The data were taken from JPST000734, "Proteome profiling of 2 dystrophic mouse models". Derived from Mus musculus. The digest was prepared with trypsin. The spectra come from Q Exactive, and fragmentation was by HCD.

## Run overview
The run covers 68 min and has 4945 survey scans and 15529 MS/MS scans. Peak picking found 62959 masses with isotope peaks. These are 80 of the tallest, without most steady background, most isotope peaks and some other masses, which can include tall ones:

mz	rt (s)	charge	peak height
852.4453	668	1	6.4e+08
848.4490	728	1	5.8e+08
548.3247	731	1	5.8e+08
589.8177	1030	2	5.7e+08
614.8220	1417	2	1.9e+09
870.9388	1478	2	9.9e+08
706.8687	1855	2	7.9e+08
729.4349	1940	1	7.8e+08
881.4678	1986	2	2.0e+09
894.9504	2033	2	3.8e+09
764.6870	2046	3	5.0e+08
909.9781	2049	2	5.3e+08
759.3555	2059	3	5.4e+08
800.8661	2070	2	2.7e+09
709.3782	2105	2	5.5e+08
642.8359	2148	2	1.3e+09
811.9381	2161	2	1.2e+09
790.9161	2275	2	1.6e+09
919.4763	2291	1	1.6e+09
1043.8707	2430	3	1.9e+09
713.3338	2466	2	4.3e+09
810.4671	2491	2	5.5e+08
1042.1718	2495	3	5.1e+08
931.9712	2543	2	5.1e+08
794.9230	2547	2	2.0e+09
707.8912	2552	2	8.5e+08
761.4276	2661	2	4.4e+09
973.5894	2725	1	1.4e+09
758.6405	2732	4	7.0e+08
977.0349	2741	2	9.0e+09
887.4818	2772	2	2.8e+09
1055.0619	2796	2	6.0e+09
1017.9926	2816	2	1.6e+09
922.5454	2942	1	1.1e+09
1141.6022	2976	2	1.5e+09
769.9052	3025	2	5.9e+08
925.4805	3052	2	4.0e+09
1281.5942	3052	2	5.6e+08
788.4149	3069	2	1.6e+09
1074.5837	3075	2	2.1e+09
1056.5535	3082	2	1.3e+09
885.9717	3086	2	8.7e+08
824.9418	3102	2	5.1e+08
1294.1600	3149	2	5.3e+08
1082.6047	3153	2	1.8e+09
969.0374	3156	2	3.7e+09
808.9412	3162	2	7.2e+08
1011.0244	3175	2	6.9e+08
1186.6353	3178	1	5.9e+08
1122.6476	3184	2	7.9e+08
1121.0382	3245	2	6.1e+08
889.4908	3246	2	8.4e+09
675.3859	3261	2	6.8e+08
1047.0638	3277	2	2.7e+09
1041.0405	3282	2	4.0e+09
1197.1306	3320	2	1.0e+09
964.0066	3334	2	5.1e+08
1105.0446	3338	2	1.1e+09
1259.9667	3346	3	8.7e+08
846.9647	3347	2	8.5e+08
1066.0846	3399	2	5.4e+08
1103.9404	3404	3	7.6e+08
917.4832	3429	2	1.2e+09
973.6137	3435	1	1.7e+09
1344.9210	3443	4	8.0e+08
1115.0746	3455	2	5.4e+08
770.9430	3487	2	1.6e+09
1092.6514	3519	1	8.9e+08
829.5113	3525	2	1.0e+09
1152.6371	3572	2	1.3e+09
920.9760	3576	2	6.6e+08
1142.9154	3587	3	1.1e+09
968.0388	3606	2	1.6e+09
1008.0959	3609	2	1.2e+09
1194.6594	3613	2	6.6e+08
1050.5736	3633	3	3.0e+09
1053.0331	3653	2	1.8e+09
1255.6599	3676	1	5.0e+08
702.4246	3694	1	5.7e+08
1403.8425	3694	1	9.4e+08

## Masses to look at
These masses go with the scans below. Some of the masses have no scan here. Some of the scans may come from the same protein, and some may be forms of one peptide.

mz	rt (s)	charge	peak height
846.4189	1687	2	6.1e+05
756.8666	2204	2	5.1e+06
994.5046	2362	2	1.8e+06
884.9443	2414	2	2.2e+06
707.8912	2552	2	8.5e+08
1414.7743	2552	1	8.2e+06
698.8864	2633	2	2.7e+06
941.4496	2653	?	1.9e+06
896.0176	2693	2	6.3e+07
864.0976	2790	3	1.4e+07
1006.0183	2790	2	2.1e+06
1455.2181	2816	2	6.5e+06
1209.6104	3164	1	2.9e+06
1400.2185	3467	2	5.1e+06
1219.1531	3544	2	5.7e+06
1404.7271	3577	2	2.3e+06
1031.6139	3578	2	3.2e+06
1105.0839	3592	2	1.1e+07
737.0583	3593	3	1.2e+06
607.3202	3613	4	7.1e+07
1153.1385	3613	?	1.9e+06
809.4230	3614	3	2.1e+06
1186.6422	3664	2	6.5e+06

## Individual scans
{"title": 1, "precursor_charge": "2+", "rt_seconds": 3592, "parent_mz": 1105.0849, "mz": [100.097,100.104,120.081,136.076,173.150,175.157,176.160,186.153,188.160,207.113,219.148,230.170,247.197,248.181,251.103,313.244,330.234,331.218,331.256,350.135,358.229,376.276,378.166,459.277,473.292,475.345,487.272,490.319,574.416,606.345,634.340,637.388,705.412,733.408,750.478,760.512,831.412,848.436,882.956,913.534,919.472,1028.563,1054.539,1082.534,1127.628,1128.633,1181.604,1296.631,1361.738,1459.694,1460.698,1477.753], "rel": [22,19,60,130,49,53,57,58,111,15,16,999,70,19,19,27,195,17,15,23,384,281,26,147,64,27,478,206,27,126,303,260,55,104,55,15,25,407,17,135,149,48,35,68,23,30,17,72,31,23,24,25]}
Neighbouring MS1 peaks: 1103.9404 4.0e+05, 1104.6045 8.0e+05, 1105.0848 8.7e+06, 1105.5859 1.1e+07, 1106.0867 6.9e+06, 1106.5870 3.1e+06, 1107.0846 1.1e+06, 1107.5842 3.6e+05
Fragment annotation: 376.276 (y1), 490.319 (y2), 637.388 (y3), 750.478 (y4), 913.534 (y5), 1028.563 (y6), 1127.628 (y7), 1361.738 (y9), 358.229 (b1), 487.272 (b2), 634.340 (b3), 733.408 (b4), 848.436 (b5), 919.472 (b6), 1082.534 (b7), 1181.604 (b8), 1296.631 (b9), 1459.694 (b10), 473.292 (y2-NH3), 831.412 (b5-NH3), 330.234 (a1), 459.277 (a2), 606.345 (a3), 705.412 (a4), 1054.539 (a7), 350.135 (internal-DAY), 378.166 (internal-YVD), 120.081 (imm(F)), 136.076 (imm(Y)), 230.170 (cleaved tag), 1128.633 (y7 isotope), 1460.698 (b10 isotope)
Peptide: [TMT6plex]-QEFVDAYVDYIFNK[TMT6plex] - confident
From: Probable E3 ubiquitin-protein ligase HERC4 (Herc4, Q6PAV2)

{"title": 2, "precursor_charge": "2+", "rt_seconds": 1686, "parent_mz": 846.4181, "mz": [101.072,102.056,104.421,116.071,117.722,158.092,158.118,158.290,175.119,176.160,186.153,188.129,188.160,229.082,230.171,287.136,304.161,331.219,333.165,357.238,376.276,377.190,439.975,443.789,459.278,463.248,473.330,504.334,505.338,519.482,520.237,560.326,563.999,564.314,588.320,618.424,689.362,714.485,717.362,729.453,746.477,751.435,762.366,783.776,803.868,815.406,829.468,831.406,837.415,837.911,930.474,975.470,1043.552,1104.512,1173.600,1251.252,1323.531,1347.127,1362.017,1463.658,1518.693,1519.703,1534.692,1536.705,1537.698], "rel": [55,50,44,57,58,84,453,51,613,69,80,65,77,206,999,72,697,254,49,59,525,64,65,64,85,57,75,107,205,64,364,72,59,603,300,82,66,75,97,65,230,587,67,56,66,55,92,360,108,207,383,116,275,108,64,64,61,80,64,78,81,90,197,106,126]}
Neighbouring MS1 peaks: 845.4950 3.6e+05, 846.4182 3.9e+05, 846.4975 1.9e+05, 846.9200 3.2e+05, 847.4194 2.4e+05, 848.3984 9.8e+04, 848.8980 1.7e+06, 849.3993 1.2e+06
Fragment annotation: 175.119 (y1), 304.161 (y2), 520.237 (y4), 762.366 (y6), 975.470 (y9), 1104.512 (y10), 331.219 (b1), 459.278 (b2), 588.320 (b3), 717.362 (b4), 831.406 (b6), 930.474 (b7), 1043.552 (b8), 158.092 (y1-NH3), 287.136 (y2-NH3), 560.326 (a3), 689.362 (a4), 837.415 (precursor-H2O 2+), 837.911 (precursor-NH3 2+), 101.072 (imm(Q)), 102.056 (imm(E)), 230.171 (cleaved tag)
Peptide: [TMT6plex]-TQEEGGVLESEER - confident
From: G patch domain-containing protein 2 (Gpatch2, Q7TQC7)

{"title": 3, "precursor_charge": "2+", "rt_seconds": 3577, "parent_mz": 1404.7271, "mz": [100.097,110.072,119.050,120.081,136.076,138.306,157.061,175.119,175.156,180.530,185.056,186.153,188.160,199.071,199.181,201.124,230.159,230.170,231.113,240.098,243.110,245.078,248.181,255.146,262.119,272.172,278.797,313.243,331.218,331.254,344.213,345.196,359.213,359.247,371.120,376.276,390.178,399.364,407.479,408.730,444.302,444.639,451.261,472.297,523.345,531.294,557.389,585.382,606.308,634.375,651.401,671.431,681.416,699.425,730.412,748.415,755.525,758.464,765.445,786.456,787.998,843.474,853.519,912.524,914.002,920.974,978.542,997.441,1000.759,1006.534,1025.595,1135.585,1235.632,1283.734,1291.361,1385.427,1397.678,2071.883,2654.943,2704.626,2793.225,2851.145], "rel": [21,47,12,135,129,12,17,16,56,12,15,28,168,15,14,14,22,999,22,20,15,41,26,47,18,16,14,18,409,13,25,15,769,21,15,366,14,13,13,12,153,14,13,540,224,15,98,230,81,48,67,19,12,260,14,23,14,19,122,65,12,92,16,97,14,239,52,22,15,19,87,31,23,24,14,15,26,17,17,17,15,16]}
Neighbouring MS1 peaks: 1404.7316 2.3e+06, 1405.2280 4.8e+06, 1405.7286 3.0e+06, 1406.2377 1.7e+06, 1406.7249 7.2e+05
Fragment annotation: 376.276 (y1), 523.345 (y2), 651.401 (y3), 765.445 (y4), 1025.595 (y6), 359.213 (b1), 472.297 (b2), 585.382 (b3), 699.425 (b4), 786.456 (b5), 843.474 (b6), 1006.534 (b7), 1135.585 (b8), 1397.678 (b10), 359.247 (y1-NH3), 634.375 (y3-NH3), 748.415 (y4-NH3), 681.416 (b4-H2O), 331.218 (a1), 444.302 (a2), 557.389 (a3), 671.431 (a4), 758.464 (a5), 978.542 (a7), 201.124 (internal-SI), 243.110 (internal-NQ), 245.078 (internal-DE), 262.119 (internal-FN), 390.178 (internal-FNQ), 120.081 (imm(F)), 136.076 (imm(Y)), 230.170 (cleaved tag)
Peptide: [TMT6plex]-ELLNSGYEFDEGSIIFNQFK[TMT6plex] - confident
From: ATP synthase F(1) complex subunit gamma, mitochondrial (Atp5f1c, Q91VR2)

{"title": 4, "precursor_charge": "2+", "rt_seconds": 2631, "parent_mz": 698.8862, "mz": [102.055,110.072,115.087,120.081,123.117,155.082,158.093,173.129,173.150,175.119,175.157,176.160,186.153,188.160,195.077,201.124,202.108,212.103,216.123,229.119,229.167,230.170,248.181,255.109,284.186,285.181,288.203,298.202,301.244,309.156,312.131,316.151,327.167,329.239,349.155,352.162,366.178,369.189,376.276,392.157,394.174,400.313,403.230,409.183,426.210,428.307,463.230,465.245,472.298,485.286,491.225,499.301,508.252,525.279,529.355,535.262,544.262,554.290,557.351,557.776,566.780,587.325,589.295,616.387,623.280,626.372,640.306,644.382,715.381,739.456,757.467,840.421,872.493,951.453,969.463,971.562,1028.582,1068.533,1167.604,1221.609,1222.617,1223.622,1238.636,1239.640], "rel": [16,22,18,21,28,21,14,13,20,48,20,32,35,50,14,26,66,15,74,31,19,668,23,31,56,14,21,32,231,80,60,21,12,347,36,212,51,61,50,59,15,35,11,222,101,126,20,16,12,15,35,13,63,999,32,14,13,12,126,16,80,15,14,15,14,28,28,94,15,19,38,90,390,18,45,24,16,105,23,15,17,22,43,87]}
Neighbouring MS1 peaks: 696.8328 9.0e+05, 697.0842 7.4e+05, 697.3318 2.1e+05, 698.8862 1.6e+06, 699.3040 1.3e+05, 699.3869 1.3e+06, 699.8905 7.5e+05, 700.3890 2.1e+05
Fragment annotation: 175.119 (y1), 369.189 (y3), 426.210 (y4), 525.279 (y5), 640.306 (y6), 840.421 (y8), 969.463 (y9), 1068.533 (y10), 329.239 (b1), 428.307 (b2), 557.351 (b3), 644.382 (b4), 757.467 (b5), 872.493 (b6), 971.562 (b7), 1028.582 (b8), 158.093 (y1-NH3), 255.109 (y2-NH3), 352.162 (y3-NH3), 409.183 (y4-NH3), 508.252 (y5-NH3), 623.280 (y6-NH3), 951.453 (y9-H2O), 626.372 (b4-H2O), 739.456 (b5-H2O), 301.244 (a1), 400.313 (a2), 529.355 (a3), 616.387 (a4), 155.082 (internal-GP), 173.129 (internal-SL-CO), 195.077 (internal-PD[Dehydrated]), 201.124 (internal-SL), 229.119 (internal-VE), 316.151 (internal-VES), 102.055 (imm(E)), 230.170 (cleaved tag)
Peptide: [TMT6plex]-VVESLDVGPD[Dehydrated]R - fairly confident
From: Collagen, type VI, alpha 3 (Col6a3, J3QQ16)

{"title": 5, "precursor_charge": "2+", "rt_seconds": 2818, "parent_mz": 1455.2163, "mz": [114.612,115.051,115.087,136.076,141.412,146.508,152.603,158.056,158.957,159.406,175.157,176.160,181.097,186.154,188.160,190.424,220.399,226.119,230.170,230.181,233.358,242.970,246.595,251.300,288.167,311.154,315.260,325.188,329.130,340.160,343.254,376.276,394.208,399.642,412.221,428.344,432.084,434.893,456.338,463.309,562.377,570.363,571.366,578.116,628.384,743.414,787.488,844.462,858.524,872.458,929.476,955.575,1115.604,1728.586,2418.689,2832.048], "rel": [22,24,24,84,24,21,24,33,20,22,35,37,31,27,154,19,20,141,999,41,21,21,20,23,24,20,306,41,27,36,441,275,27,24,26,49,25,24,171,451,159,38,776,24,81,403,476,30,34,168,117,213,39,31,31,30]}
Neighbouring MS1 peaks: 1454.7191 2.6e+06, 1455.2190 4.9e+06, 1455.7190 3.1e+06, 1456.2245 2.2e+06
Fragment annotation: 376.276 (y1), 463.309 (y2), 562.377 (y3), 787.488 (y5), 858.524 (y6), 955.575 (y7), 1115.604 (y8), 343.254 (b1), 456.338 (b2), 571.366 (b3), 628.384 (b4), 743.414 (b5), 872.458 (b6), 929.476 (b7), 315.260 (a1), 428.344 (a2), 844.462 (a6), 115.051 (internal-GG), 226.119 (internal-PQ), 325.188 (internal-PQV), 329.130 (internal-C[Carbamidomethyl]PA), 394.208 (internal-PAPQ), 412.221 (internal-PQVS), 136.076 (imm(Y)), 230.170 (cleaved tag)
Peptide: [TMT6plex]-LLDGDEGPNTGGM[Oxidation]GAYC[Carbamidomethyl]PAPQVSK[TMT6plex] with an M+1 precursor - fairly confident; alternatively [TMT6plex]-LLDGDEGP[Oxidation]NTGGMGAYC[Carbamidomethyl]PAPQVSK[TMT6plex] with an M+1 precursor - doubtful
The fragments leave the site open.
From: Trifunctional purine biosynthetic protein adenosine-3 (Gart, Q64737)

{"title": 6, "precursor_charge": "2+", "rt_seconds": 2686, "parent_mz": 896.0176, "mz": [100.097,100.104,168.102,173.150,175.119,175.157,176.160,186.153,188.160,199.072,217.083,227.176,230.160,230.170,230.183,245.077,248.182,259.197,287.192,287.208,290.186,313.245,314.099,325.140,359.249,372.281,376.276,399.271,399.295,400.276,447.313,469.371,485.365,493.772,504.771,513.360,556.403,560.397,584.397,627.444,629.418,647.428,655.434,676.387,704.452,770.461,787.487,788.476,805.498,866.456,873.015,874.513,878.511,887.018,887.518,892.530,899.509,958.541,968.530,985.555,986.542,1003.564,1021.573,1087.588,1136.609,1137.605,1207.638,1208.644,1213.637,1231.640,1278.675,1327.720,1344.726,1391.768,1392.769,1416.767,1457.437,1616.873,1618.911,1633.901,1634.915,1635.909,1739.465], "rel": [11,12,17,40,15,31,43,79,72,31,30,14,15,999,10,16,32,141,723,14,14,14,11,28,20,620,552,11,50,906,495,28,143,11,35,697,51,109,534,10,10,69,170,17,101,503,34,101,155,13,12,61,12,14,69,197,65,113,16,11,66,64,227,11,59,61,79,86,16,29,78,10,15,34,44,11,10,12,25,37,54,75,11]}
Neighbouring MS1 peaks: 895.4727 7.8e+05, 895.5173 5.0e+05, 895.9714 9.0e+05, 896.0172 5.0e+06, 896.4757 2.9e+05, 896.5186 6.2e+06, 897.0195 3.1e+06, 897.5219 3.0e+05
Fragment annotation: 376.276 (y1), 447.313 (y2), 560.397 (y3), 647.428 (y4), 704.452 (y5), 805.498 (y6), 892.530 (y7), 1021.573 (y8), 1136.609 (y9), 1207.638 (y10), 1278.675 (y11), 1391.768 (y12), 287.192 (b1), 400.276 (b2), 513.360 (b3), 584.397 (b4), 655.434 (b5), 770.461 (b6), 899.509 (b7), 986.542 (b8), 1087.588 (b9), 1231.640 (b11), 1344.726 (b12), 359.249 (y1-NH3), 629.418 (y4-H2O), 787.487 (y6-H2O), 788.476 (y6-NH3), 874.513 (y7-H2O), 1003.564 (y8-H2O), 968.530 (b8-H2O), 1213.637 (b11-H2O), 259.197 (a1), 372.281 (a2), 485.365 (a3), 556.403 (a4), 627.444 (a5), 958.541 (a8), 887.018 (precursor-H2O 2+), 199.072 (internal-ES-H2O), 217.083 (internal-ES), 227.176 (internal-IL), 245.077 (internal-DE), 230.170 (cleaved tag), 1137.605 (y9 isotope), 1208.644 (y10 isotope), 1392.769 (y12 isotope)
Peptide: [TMT6plex]-GILAADESTGSIAK[TMT6plex] - confident
From: Fructose-bisphosphate aldolase A (Aldoa, P05064)

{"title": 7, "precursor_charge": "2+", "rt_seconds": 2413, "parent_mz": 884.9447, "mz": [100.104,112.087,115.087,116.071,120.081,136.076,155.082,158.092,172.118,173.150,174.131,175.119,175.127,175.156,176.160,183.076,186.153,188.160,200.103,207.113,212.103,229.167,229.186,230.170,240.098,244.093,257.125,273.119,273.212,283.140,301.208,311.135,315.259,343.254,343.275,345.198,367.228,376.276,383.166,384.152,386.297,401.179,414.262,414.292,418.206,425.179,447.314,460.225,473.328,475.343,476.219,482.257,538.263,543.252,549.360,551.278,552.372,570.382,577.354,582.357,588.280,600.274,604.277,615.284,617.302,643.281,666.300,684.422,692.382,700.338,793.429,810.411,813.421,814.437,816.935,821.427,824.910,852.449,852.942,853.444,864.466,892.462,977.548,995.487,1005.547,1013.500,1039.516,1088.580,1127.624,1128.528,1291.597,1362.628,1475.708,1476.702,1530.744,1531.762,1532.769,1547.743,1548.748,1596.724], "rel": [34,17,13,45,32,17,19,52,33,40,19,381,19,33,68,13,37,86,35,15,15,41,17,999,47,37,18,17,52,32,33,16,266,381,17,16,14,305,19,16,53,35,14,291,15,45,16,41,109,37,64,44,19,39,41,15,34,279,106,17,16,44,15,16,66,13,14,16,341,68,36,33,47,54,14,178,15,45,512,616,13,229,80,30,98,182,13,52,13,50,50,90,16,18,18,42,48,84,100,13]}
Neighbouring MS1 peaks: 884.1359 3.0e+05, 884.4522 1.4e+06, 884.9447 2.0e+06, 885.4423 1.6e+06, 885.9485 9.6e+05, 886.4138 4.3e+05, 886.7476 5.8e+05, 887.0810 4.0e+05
Fragment annotation: 175.119 (y1), 418.206 (y3), 617.302 (y5), 343.254 (b1), 414.292 (b2), 577.354 (b3), 692.382 (b4), 821.427 (b5), 892.462 (b6), 1005.547 (b7), 158.092 (y1-NH3), 273.119 (y2-NH3), 401.179 (y3-NH3), 600.274 (y5-NH3), 700.338 (y6-CH4SO), 813.421 (y7-CH4SO), 1013.500 (y9-CH4SO), 1128.528 (y10-CH4SO), 1291.597 (y11-CH4SO), 1362.628 (y12-CH4SO), 1088.580 (b8-CH4SO), 315.259 (a1), 386.297 (a2), 549.360 (a3), 793.429 (a5), 864.466 (a6), 977.548 (a7), 852.942 (precursor-CH4SO 2+), 460.225 (internal-IM[Oxidation]AQ), 112.087 (imm(R-NH3)), 136.076 (imm(Y)), 230.170 (cleaved tag), 853.444 (precursor-CH4SO 2+ isotope)
Peptide: [TMT6plex]-LAYDEAIM[Oxidation]AQQDR - confident
From: Ubiquitin thioesterase OTUB1 (Otub1, Q7TQI3)

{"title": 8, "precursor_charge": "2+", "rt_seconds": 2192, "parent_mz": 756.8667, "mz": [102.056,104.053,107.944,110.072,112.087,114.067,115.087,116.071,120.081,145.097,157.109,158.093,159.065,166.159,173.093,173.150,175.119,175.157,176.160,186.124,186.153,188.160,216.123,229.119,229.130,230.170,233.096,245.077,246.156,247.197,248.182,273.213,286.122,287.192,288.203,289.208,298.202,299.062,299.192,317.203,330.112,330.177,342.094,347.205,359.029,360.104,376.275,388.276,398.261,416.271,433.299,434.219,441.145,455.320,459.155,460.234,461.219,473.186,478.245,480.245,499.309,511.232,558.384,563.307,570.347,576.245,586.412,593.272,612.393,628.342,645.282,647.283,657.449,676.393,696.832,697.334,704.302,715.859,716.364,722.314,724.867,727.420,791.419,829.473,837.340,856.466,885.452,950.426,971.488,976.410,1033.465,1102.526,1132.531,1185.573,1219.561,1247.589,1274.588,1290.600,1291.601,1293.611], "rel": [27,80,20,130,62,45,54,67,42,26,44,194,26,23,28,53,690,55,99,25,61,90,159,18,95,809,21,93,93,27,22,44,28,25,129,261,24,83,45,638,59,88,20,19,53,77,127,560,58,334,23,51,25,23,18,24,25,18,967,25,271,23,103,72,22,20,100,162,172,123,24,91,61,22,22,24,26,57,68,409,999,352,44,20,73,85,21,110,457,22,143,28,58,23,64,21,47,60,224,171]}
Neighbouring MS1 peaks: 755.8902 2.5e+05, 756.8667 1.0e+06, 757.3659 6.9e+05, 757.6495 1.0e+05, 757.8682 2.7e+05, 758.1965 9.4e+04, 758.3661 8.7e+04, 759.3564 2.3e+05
Fragment annotation: 175.119 (y1), 246.156 (y2), 347.205 (y3), 478.245 (y4), 593.272 (y5), 722.314 (y6), 837.340 (y7), 950.426 (y8), 317.203 (b1), 416.271 (b2), 563.307 (b3), 676.393 (b4), 791.419 (b5), 157.109 (y1-H2O), 158.093 (y1-NH3), 229.130 (y2-NH3), 330.177 (y3-NH3), 460.234 (y4-H2O), 461.219 (y4-NH3), 576.245 (y5-NH3), 704.302 (y6-H2O), 1033.465 (y9-CH4SO), 1132.531 (y10-CH4SO), 398.261 (b2-H2O), 499.309 (b3-CH4SO), 612.393 (b4-CH4SO), 727.420 (b5-CH4SO), 856.466 (b6-CH4SO), 971.488 (b7-CH4SO), 1102.526 (b8-CH4SO), 289.208 (a1), 388.276 (a2), 724.867 (precursor-CH4SO 2+), 145.097 (internal-TA-CO), 173.093 (internal-TA), 229.119 (internal-ID), 233.096 (internal-MT), 245.077 (internal-DE), 342.094 (internal-DED-H2O), 360.104 (internal-DED), 473.186 (internal-IDED), 102.056 (imm(E)), 104.053 (imm(M)), 112.087 (imm(R-NH3)), 230.170 (cleaved tag)
Peptide: [TMT6plex]-SVM[Oxidation]IDEDMTAR - confident
From: Scaffold protein ILK (Ilk, O55222)

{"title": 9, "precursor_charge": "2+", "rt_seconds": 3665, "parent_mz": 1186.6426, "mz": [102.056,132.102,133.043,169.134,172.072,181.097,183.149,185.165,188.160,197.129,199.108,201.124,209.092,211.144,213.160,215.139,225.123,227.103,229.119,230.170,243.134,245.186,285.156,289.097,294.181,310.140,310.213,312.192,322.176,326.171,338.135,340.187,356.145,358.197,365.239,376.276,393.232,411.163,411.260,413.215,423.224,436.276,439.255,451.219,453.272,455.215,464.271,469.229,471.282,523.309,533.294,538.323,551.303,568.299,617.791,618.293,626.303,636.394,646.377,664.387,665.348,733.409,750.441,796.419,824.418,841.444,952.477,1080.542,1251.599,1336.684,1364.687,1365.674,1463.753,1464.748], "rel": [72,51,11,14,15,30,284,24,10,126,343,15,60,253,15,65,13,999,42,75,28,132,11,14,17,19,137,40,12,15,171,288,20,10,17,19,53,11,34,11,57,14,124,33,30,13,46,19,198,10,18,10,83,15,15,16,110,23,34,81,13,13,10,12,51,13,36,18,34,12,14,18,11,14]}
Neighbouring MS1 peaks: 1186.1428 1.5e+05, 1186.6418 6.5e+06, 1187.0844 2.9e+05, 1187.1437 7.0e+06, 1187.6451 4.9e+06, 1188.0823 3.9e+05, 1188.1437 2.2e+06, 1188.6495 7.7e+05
Fragment annotation: 132.102 (y1), 245.186 (y2), 471.282 (y4), 393.232 (b1), 464.271 (b2), 551.303 (b3), 664.387 (b4), 824.418 (b5), 952.477 (b6), 1080.542 (b7), 1251.599 (b9), 1364.687 (b10), 1463.753 (b11), 453.272 (y4-H2O), 533.294 (b3-H2O), 646.377 (b4-H2O), 365.239 (a1), 436.276 (a2), 523.309 (a3), 636.394 (a4), 796.419 (a5), 1336.684 (a10), 102.056 (imm(E)), 133.043 (imm(C(cam))), 230.170 (cleaved tag), 1464.748 (b11 isotope)
Peptide: [TMT6plex]-YASIC[Carbamidomethyl]QQNGIVPIVEPEIL - confident
From: Fructose-bisphosphate aldolase A (Aldoa, P05064) (or a close relative)

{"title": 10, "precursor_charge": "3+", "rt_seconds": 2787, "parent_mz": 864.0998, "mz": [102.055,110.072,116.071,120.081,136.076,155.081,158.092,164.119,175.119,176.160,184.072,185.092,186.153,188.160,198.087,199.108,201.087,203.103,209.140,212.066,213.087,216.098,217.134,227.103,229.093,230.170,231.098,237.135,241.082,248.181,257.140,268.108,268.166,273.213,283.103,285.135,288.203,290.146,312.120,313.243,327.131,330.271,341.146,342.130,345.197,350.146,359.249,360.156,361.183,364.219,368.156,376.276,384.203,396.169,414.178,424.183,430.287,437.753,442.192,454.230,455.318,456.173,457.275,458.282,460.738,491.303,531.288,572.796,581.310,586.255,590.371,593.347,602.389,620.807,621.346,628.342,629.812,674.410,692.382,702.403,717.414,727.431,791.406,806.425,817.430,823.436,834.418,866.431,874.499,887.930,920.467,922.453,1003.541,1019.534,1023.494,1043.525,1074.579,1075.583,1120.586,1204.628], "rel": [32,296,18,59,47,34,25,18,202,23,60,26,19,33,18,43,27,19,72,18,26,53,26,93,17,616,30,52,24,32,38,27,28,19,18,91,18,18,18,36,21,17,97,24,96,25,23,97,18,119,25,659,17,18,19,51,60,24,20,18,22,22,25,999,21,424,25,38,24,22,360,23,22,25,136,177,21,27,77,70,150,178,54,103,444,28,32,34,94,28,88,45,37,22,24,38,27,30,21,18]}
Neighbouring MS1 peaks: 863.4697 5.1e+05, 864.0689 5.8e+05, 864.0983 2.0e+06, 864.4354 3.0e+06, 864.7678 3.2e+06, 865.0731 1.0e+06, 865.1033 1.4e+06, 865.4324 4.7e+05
Fragment annotation: 376.276 (y1), 491.303 (y2), 590.371 (y3), 727.431 (y4), 364.219 (y4 2+), 874.499 (y5), 437.753 (y5 2+), 1003.541 (y6), 1074.579 (y7), 458.282 (b1), 702.403 (b3), 817.430 (b4), 1043.525 (b6), 629.812 (b8 2+), 359.249 (y1-NH3), 620.807 (b8-H2O 2+), 430.287 (a1), 674.410 (a3), 185.092 (internal-DP-CO), 198.087 (internal-NT-H2O), 199.108 (internal-PE-CO), 201.087 (internal-EA), 203.103 (internal-TE-CO), 209.140 (internal-HV-CO), 213.087 (internal-DP), 216.098 (internal-NT), 227.103 (internal-PE), 231.098 (internal-TE), 237.135 (internal-HV), 257.140 (internal-FH-CO), 285.135 (internal-FH), 341.146 (internal-PEN), 342.130 (internal-DPE), 360.156 (internal-PFD), 384.203 (internal-FHV), 396.169 (internal-EFH-H2O), 414.178 (internal-EFH), 442.192 (internal-PENT), 456.173 (internal-DPEN), 586.255 (internal-PFDPE), 102.055 (imm(E)), 110.072 (imm(H)), 120.081 (imm(F)), 230.170 (cleaved tag), 1075.583 (y7 isotope)
Peptide: [TMT6plex]-K[Succinyl]PFDPENTEEAEFHVDK[TMT6plex] - fairly confident
From: Alpha-1-antitrypsin 1-2 (Serpina1b, P22599)

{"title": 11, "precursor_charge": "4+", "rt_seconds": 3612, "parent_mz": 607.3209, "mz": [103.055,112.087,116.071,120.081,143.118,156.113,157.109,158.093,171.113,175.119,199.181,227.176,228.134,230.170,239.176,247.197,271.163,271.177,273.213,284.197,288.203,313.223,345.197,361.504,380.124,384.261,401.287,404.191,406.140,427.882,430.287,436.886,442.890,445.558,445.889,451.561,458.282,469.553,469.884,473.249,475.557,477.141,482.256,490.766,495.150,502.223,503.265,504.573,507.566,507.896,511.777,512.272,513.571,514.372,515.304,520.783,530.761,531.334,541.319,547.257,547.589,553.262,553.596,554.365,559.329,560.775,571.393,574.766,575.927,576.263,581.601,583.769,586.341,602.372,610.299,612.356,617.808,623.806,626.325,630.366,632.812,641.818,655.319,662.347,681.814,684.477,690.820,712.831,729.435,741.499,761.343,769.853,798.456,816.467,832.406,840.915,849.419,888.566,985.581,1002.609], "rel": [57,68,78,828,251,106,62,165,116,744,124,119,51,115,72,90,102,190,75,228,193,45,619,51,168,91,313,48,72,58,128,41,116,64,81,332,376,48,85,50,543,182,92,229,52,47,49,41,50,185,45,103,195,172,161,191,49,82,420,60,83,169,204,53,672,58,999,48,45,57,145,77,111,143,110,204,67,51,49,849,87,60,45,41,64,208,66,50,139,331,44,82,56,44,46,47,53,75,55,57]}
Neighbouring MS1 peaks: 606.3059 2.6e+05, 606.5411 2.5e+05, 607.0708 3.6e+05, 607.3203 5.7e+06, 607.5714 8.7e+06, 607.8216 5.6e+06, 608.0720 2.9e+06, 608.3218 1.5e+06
Fragment annotation: 175.119 (y1), 288.203 (y2), 401.287 (y3), 514.372 (y4), 571.393 (y5), 684.477 (y6), 741.499 (y7), 888.566 (y8), 1002.609 (y9), 849.419 (y16 2+), 345.197 (b1), 458.282 (b2), 559.329 (b3), 630.366 (b4), 729.435 (b5), 816.467 (b6), 157.109 (y1-H2O), 158.093 (y1-NH3), 271.177 (y2-NH3), 384.261 (y3-NH3), 554.365 (y5-NH3), 985.581 (y9-NH3), 541.319 (b3-H2O), 612.356 (b4-H2O), 798.456 (b6-H2O), 430.287 (a2), 531.334 (a3), 602.372 (a4), 143.118 (internal-AV-CO), 171.113 (internal-AV), 199.181 (internal-LL-CO), 227.176 (internal-LL), 228.134 (internal-AGV), 284.197 (internal-LGL), 112.087 (imm(R-NH3)), 120.081 (imm(F)), 230.170 (cleaved tag)
Peptide: [TMT6plex]-DLTAVSNNAGVDNFGLGLLLR with a calcium ion in place of two protons (+37.947 Da) (unlocalised) - fairly confident
From: Succinyl-CoA:3-ketoacid coenzyme A transferase 1, mitochondrial (Oxct1, Q9D0K2)

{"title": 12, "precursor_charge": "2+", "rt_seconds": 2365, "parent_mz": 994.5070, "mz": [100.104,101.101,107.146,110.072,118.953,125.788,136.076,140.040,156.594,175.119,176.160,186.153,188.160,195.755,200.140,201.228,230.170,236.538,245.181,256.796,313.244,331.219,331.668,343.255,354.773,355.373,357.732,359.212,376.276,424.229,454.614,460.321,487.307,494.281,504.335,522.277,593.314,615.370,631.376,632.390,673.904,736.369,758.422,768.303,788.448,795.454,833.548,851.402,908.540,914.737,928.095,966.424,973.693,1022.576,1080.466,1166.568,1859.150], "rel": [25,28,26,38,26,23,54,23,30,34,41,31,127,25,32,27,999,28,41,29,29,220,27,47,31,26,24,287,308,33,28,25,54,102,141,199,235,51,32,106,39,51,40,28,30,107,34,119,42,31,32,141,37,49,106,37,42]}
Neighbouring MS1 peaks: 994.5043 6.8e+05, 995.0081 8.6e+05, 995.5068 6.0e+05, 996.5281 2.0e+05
Fragment annotation: 376.276 (y1), 504.335 (y2), 632.390 (y3), 795.454 (y4), 908.540 (y5), 1022.576 (y6), 359.212 (b1), 522.277 (b2), 593.314 (b3), 736.369 (b4), 851.402 (b5), 966.424 (b6), 1080.466 (b7), 487.307 (y2-NH3), 615.370 (y3-NH3), 331.219 (a1), 494.281 (a2), 136.076 (imm(Y)), 230.170 (cleaved tag)
Peptide: [TMT6plex]-EYAE[Methyl]DDNIYQQK[TMT6plex] - fairly confident
From: Ubiquitin thioesterase OTUB1 (Otub1, Q7TQI3)

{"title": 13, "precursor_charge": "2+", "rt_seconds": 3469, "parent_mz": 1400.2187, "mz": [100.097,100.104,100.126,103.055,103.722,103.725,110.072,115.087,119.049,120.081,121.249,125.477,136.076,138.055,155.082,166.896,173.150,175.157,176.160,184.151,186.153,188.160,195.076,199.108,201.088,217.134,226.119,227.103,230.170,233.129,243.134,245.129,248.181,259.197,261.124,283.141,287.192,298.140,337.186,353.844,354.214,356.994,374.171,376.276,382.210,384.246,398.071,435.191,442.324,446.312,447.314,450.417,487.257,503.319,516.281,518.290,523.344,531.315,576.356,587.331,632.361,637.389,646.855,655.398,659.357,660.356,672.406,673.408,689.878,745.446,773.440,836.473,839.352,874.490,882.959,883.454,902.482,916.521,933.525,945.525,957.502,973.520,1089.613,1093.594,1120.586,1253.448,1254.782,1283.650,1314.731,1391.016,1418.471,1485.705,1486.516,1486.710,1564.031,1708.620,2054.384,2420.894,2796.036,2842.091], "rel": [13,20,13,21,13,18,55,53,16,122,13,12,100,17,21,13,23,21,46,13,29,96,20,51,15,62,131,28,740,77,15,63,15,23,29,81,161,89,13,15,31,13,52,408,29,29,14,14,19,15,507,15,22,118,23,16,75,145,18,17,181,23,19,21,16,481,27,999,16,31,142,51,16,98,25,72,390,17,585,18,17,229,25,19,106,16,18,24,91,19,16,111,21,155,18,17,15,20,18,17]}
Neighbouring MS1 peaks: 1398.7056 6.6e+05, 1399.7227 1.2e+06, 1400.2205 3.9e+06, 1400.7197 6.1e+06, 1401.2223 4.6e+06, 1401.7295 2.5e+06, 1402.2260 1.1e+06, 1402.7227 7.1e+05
Fragment annotation: 376.276 (y1), 447.314 (y2), 576.356 (y3), 673.408 (y4), 836.473 (y5), 933.525 (y6), 1089.613 (y8), 1314.731 (y10), 287.192 (b1), 384.246 (b2), 531.315 (b3), 660.356 (b4), 773.440 (b5), 902.482 (b6), 973.520 (b7), 1120.586 (b8), 1283.650 (b9), 1485.705 (b11), 655.398 (y4-H2O), 259.197 (a1), 503.319 (a3), 632.361 (a4), 745.446 (a5), 874.490 (a6), 945.525 (a7), 199.108 (internal-PE-CO), 201.088 (internal-EA), 217.134 (internal-PF-CO), 226.119 (internal-PQ), 227.103 (internal-PE), 233.129 (internal-PY-CO), 243.134 (internal-EL), 245.129 (internal-PF), 261.124 (internal-PY), 283.141 (internal-PQG), 298.140 (internal-PEA), 374.171 (internal-PFE), 382.210 (internal-PQGV), 487.257 (internal-PFEL), 120.081 (imm(F)), 136.076 (imm(Y)), 230.170 (cleaved tag), 1486.710 (b11 isotope)
Peptide: [TMT6plex]-GPFELEAFYSDPQGVPYPEAK[TMT6plex] - confident
From: Heat shock protein 105 kDa (Hsph1, Q61699)

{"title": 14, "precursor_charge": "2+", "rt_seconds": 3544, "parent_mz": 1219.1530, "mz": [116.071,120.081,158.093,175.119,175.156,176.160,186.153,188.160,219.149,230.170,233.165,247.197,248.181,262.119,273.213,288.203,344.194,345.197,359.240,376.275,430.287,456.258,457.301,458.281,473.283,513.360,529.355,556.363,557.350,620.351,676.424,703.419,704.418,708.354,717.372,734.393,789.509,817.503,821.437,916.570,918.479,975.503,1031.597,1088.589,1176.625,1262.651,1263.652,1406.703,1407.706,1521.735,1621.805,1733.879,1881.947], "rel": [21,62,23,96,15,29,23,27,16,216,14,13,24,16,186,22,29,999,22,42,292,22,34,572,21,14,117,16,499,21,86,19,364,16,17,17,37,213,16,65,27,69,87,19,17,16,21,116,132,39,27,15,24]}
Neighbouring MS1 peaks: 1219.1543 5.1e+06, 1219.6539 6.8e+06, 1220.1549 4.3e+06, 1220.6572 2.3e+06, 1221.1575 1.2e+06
Fragment annotation: 175.119 (y1), 288.203 (y2), 359.240 (y3), 473.283 (y4), 620.351 (y5), 734.393 (y6), 918.479 (y8), 975.503 (y9), 1088.589 (y10), 1262.651 (y12), 1406.703 (y14), 1521.735 (y15), 1733.879 (y17), 345.197 (b1), 458.281 (b2), 557.350 (b3), 704.418 (b4), 817.503 (b5), 916.570 (b6), 1031.597 (b7), 158.093 (y1-NH3), 456.258 (y4-NH3), 717.372 (y6-NH3), 430.287 (a2), 529.355 (a3), 676.424 (a4), 789.509 (a5), 262.119 (internal-NF), 120.081 (imm(F)), 230.170 (cleaved tag), 1263.652 (y12 isotope), 1407.706 (y14 isotope)
Peptide: [TMT6plex]-DIVFLVDGSSSLGPSNFNAIR - confident
From: Collagen, type VI, alpha 3 (Col6a3, J3QQ16)

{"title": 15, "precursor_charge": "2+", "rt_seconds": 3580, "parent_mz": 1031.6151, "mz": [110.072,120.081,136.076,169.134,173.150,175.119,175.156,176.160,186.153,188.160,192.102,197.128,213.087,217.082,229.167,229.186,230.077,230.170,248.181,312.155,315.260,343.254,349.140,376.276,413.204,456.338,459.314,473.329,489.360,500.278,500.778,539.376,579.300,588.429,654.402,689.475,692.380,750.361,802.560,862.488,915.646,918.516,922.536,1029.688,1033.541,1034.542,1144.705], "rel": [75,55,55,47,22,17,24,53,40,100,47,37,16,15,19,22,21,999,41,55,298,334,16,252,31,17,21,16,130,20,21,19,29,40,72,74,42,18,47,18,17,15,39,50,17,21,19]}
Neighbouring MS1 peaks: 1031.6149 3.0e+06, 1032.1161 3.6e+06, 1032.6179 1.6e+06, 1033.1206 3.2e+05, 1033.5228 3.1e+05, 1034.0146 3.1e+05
Fragment annotation: 376.276 (y1), 489.360 (y2), 588.429 (y3), 689.475 (y4), 802.560 (y5), 915.646 (y6), 1029.688 (y7), 1144.705 (y8), 343.254 (b1), 539.376 (b3), 654.402 (b4), 918.516 (b6), 1033.541 (b7), 315.260 (a1), 169.134 (internal-PV-CO), 197.128 (internal-PV), 217.082 (internal-DT), 230.077 (internal-N[Deamidated]N), 312.155 (internal-PVD), 413.204 (internal-PVDT), 136.076 (imm(Y)), 230.170 (cleaved tag), 1034.542 (b7 isotope)
Peptide: [TMT6plex]-IPVDTYN[Deamidated]NILTVLK[TMT6plex] - confident
From: Vacuolar protein sorting-associated protein 35 (Vps35, Q9EQH3)

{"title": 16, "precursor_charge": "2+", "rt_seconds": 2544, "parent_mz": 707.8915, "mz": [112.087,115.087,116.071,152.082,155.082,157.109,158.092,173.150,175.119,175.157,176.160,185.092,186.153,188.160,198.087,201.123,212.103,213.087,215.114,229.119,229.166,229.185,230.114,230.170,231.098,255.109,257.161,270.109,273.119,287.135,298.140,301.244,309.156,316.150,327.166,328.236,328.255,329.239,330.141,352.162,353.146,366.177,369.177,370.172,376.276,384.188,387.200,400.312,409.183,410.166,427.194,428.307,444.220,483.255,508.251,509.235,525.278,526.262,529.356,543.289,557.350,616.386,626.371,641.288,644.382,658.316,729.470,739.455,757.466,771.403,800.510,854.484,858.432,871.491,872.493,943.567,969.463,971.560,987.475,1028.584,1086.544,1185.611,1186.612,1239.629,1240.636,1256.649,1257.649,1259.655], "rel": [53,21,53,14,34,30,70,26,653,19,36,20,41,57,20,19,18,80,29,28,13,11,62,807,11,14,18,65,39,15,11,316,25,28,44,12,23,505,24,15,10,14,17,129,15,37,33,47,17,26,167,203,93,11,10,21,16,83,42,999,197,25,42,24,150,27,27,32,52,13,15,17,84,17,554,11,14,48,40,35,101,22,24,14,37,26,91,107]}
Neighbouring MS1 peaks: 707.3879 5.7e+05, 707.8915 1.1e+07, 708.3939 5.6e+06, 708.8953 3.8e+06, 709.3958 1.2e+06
Against scan 4, this peptide measures about 18.01 Da heavier. Recurring here: that scan's b2, b3, b4, b5, b6, b7, b8 and y1. Shifted by that mass: scan 4's y3 to 387.200, y4 to 444.220, y5 to 543.289, y6 to 658.316, y8 to 858.432.
Fragment annotation: 175.119 (y1), 387.200 (y3), 444.220 (y4), 543.289 (y5), 658.316 (y6), 771.403 (y7), 858.432 (y8), 987.475 (y9), 1086.544 (y10), 329.239 (b1), 428.307 (b2), 557.350 (b3), 644.382 (b4), 757.466 (b5), 872.493 (b6), 971.560 (b7), 1028.584 (b8), 157.109 (y1-H2O), 158.092 (y1-NH3), 273.119 (y2-NH3), 370.172 (y3-NH3), 427.194 (y4-NH3), 525.278 (y5-H2O), 526.262 (y5-NH3), 641.288 (y6-NH3), 969.463 (y9-H2O), 626.371 (b4-H2O), 739.455 (b5-H2O), 854.484 (b6-H2O), 301.244 (a1), 400.312 (a2), 529.356 (a3), 616.386 (a4), 729.470 (a5), 943.567 (a7), 155.082 (internal-GP), 185.092 (internal-PD-CO), 201.123 (internal-SL), 213.087 (internal-PD), 229.119 (internal-VE), 270.109 (internal-GPD), 298.140 (internal-VES-H2O), 316.150 (internal-VES), 369.177 (internal-DVGP), 112.087 (imm(R-NH3)), 230.170 (cleaved tag)
Peptide: [TMT6plex]-VVESLDVGPDR - confident
From: Collagen, type VI, alpha 3 (Col6a3, J3QQ16)

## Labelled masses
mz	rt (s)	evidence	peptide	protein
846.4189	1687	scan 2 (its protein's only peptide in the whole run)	[TMT6plex]-TQEEGGVLESEER	Gpatch2 (rests on one peptide)
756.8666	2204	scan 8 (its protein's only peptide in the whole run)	[TMT6plex]-SVM[Oxidation]IDEDMTAR	Ilk (rests on one peptide)
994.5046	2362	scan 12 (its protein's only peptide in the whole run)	[TMT6plex]-EYAE[Methyl]DDNIYQQK[TMT6plex]	Otub1 (rests on one peptide)
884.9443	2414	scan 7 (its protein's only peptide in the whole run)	[TMT6plex]-LAYDEAIM[Oxidation]AQQDR	Otub1 (rests on one peptide)
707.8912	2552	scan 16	[TMT6plex]-VVESLDVGPDR	Col6a3
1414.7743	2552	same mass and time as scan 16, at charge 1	[TMT6plex]-VVESLDVGPDR	Col6a3
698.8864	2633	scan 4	[TMT6plex]-VVESLDVGPD[Dehydrated]R	Col6a3
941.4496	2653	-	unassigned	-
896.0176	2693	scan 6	[TMT6plex]-GILAADESTGSIAK[TMT6plex]	Aldoa
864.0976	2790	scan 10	[TMT6plex]-K[Succinyl]PFDPENTEEAEFHVDK[TMT6plex]	Serpina1b
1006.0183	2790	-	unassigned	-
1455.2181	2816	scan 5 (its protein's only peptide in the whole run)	[TMT6plex]-LLDGDEGPNTGGM[Oxidation]GAYC[Carbamidomethyl]PAPQVSK[TMT6plex] with an M+1 precursor (site uncertain)	Gart (rests on one peptide)
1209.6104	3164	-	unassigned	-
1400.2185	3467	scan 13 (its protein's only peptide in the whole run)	[TMT6plex]-GPFELEAFYSDPQGVPYPEAK[TMT6plex]	Hsph1 (rests on one peptide)
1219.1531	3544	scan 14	[TMT6plex]-DIVFLVDGSSSLGPSNFNAIR	Col6a3
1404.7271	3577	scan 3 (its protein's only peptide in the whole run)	[TMT6plex]-ELLNSGYEFDEGSIIFNQFK[TMT6plex]	Atp5f1c (rests on one peptide)
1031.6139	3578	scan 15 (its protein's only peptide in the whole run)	[TMT6plex]-IPVDTYN[Deamidated]NILTVLK[TMT6plex]	Vps35 (rests on one peptide)
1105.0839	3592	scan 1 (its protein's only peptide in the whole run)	[TMT6plex]-QEFVDAYVDYIFNK[TMT6plex]	Herc4 (rests on one peptide)
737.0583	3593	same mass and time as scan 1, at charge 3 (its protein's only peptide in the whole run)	[TMT6plex]-QEFVDAYVDYIFNK[TMT6plex]	Herc4 (rests on one peptide)
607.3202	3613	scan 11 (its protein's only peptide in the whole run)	[TMT6plex]-DLTAVSNNAGVDNFGLGLLLR and a calcium ion in place of two protons (+37.947 Da), position not fixed by the fragments	Oxct1 (rests on one peptide)
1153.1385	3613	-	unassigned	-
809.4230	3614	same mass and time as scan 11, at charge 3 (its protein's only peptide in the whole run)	[TMT6plex]-DLTAVSNNAGVDNFGLGLLLR with a calcium ion in place of two protons (+37.947 Da); the site is not settled	Oxct1 (rests on one peptide)
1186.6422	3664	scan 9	[TMT6plex]-YASIC[Carbamidomethyl]QQNGIVPIVEPEIL	Aldoa (or a close relative)

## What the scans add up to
- Scans 4, 14 and 16: 2 peptides of Collagen, type VI, alpha 3 (Col6a3, J3QQ16). These scans cover residues 37-57 and 444-454 of its 2677 residues.
- Scans 6 and 9: 2 peptides of Fructose-bisphosphate aldolase A (Aldoa, P05064). These scans cover residues 29-42 and 174-192 of its 364 residues. 1 of the peptides could also come from a close relative.
- Scans 7 and 12: 2 peptides of Ubiquitin thioesterase OTUB1 (Otub1, Q7TQI3). These scans cover residues 24-36 and 60-71 of its 271 residues.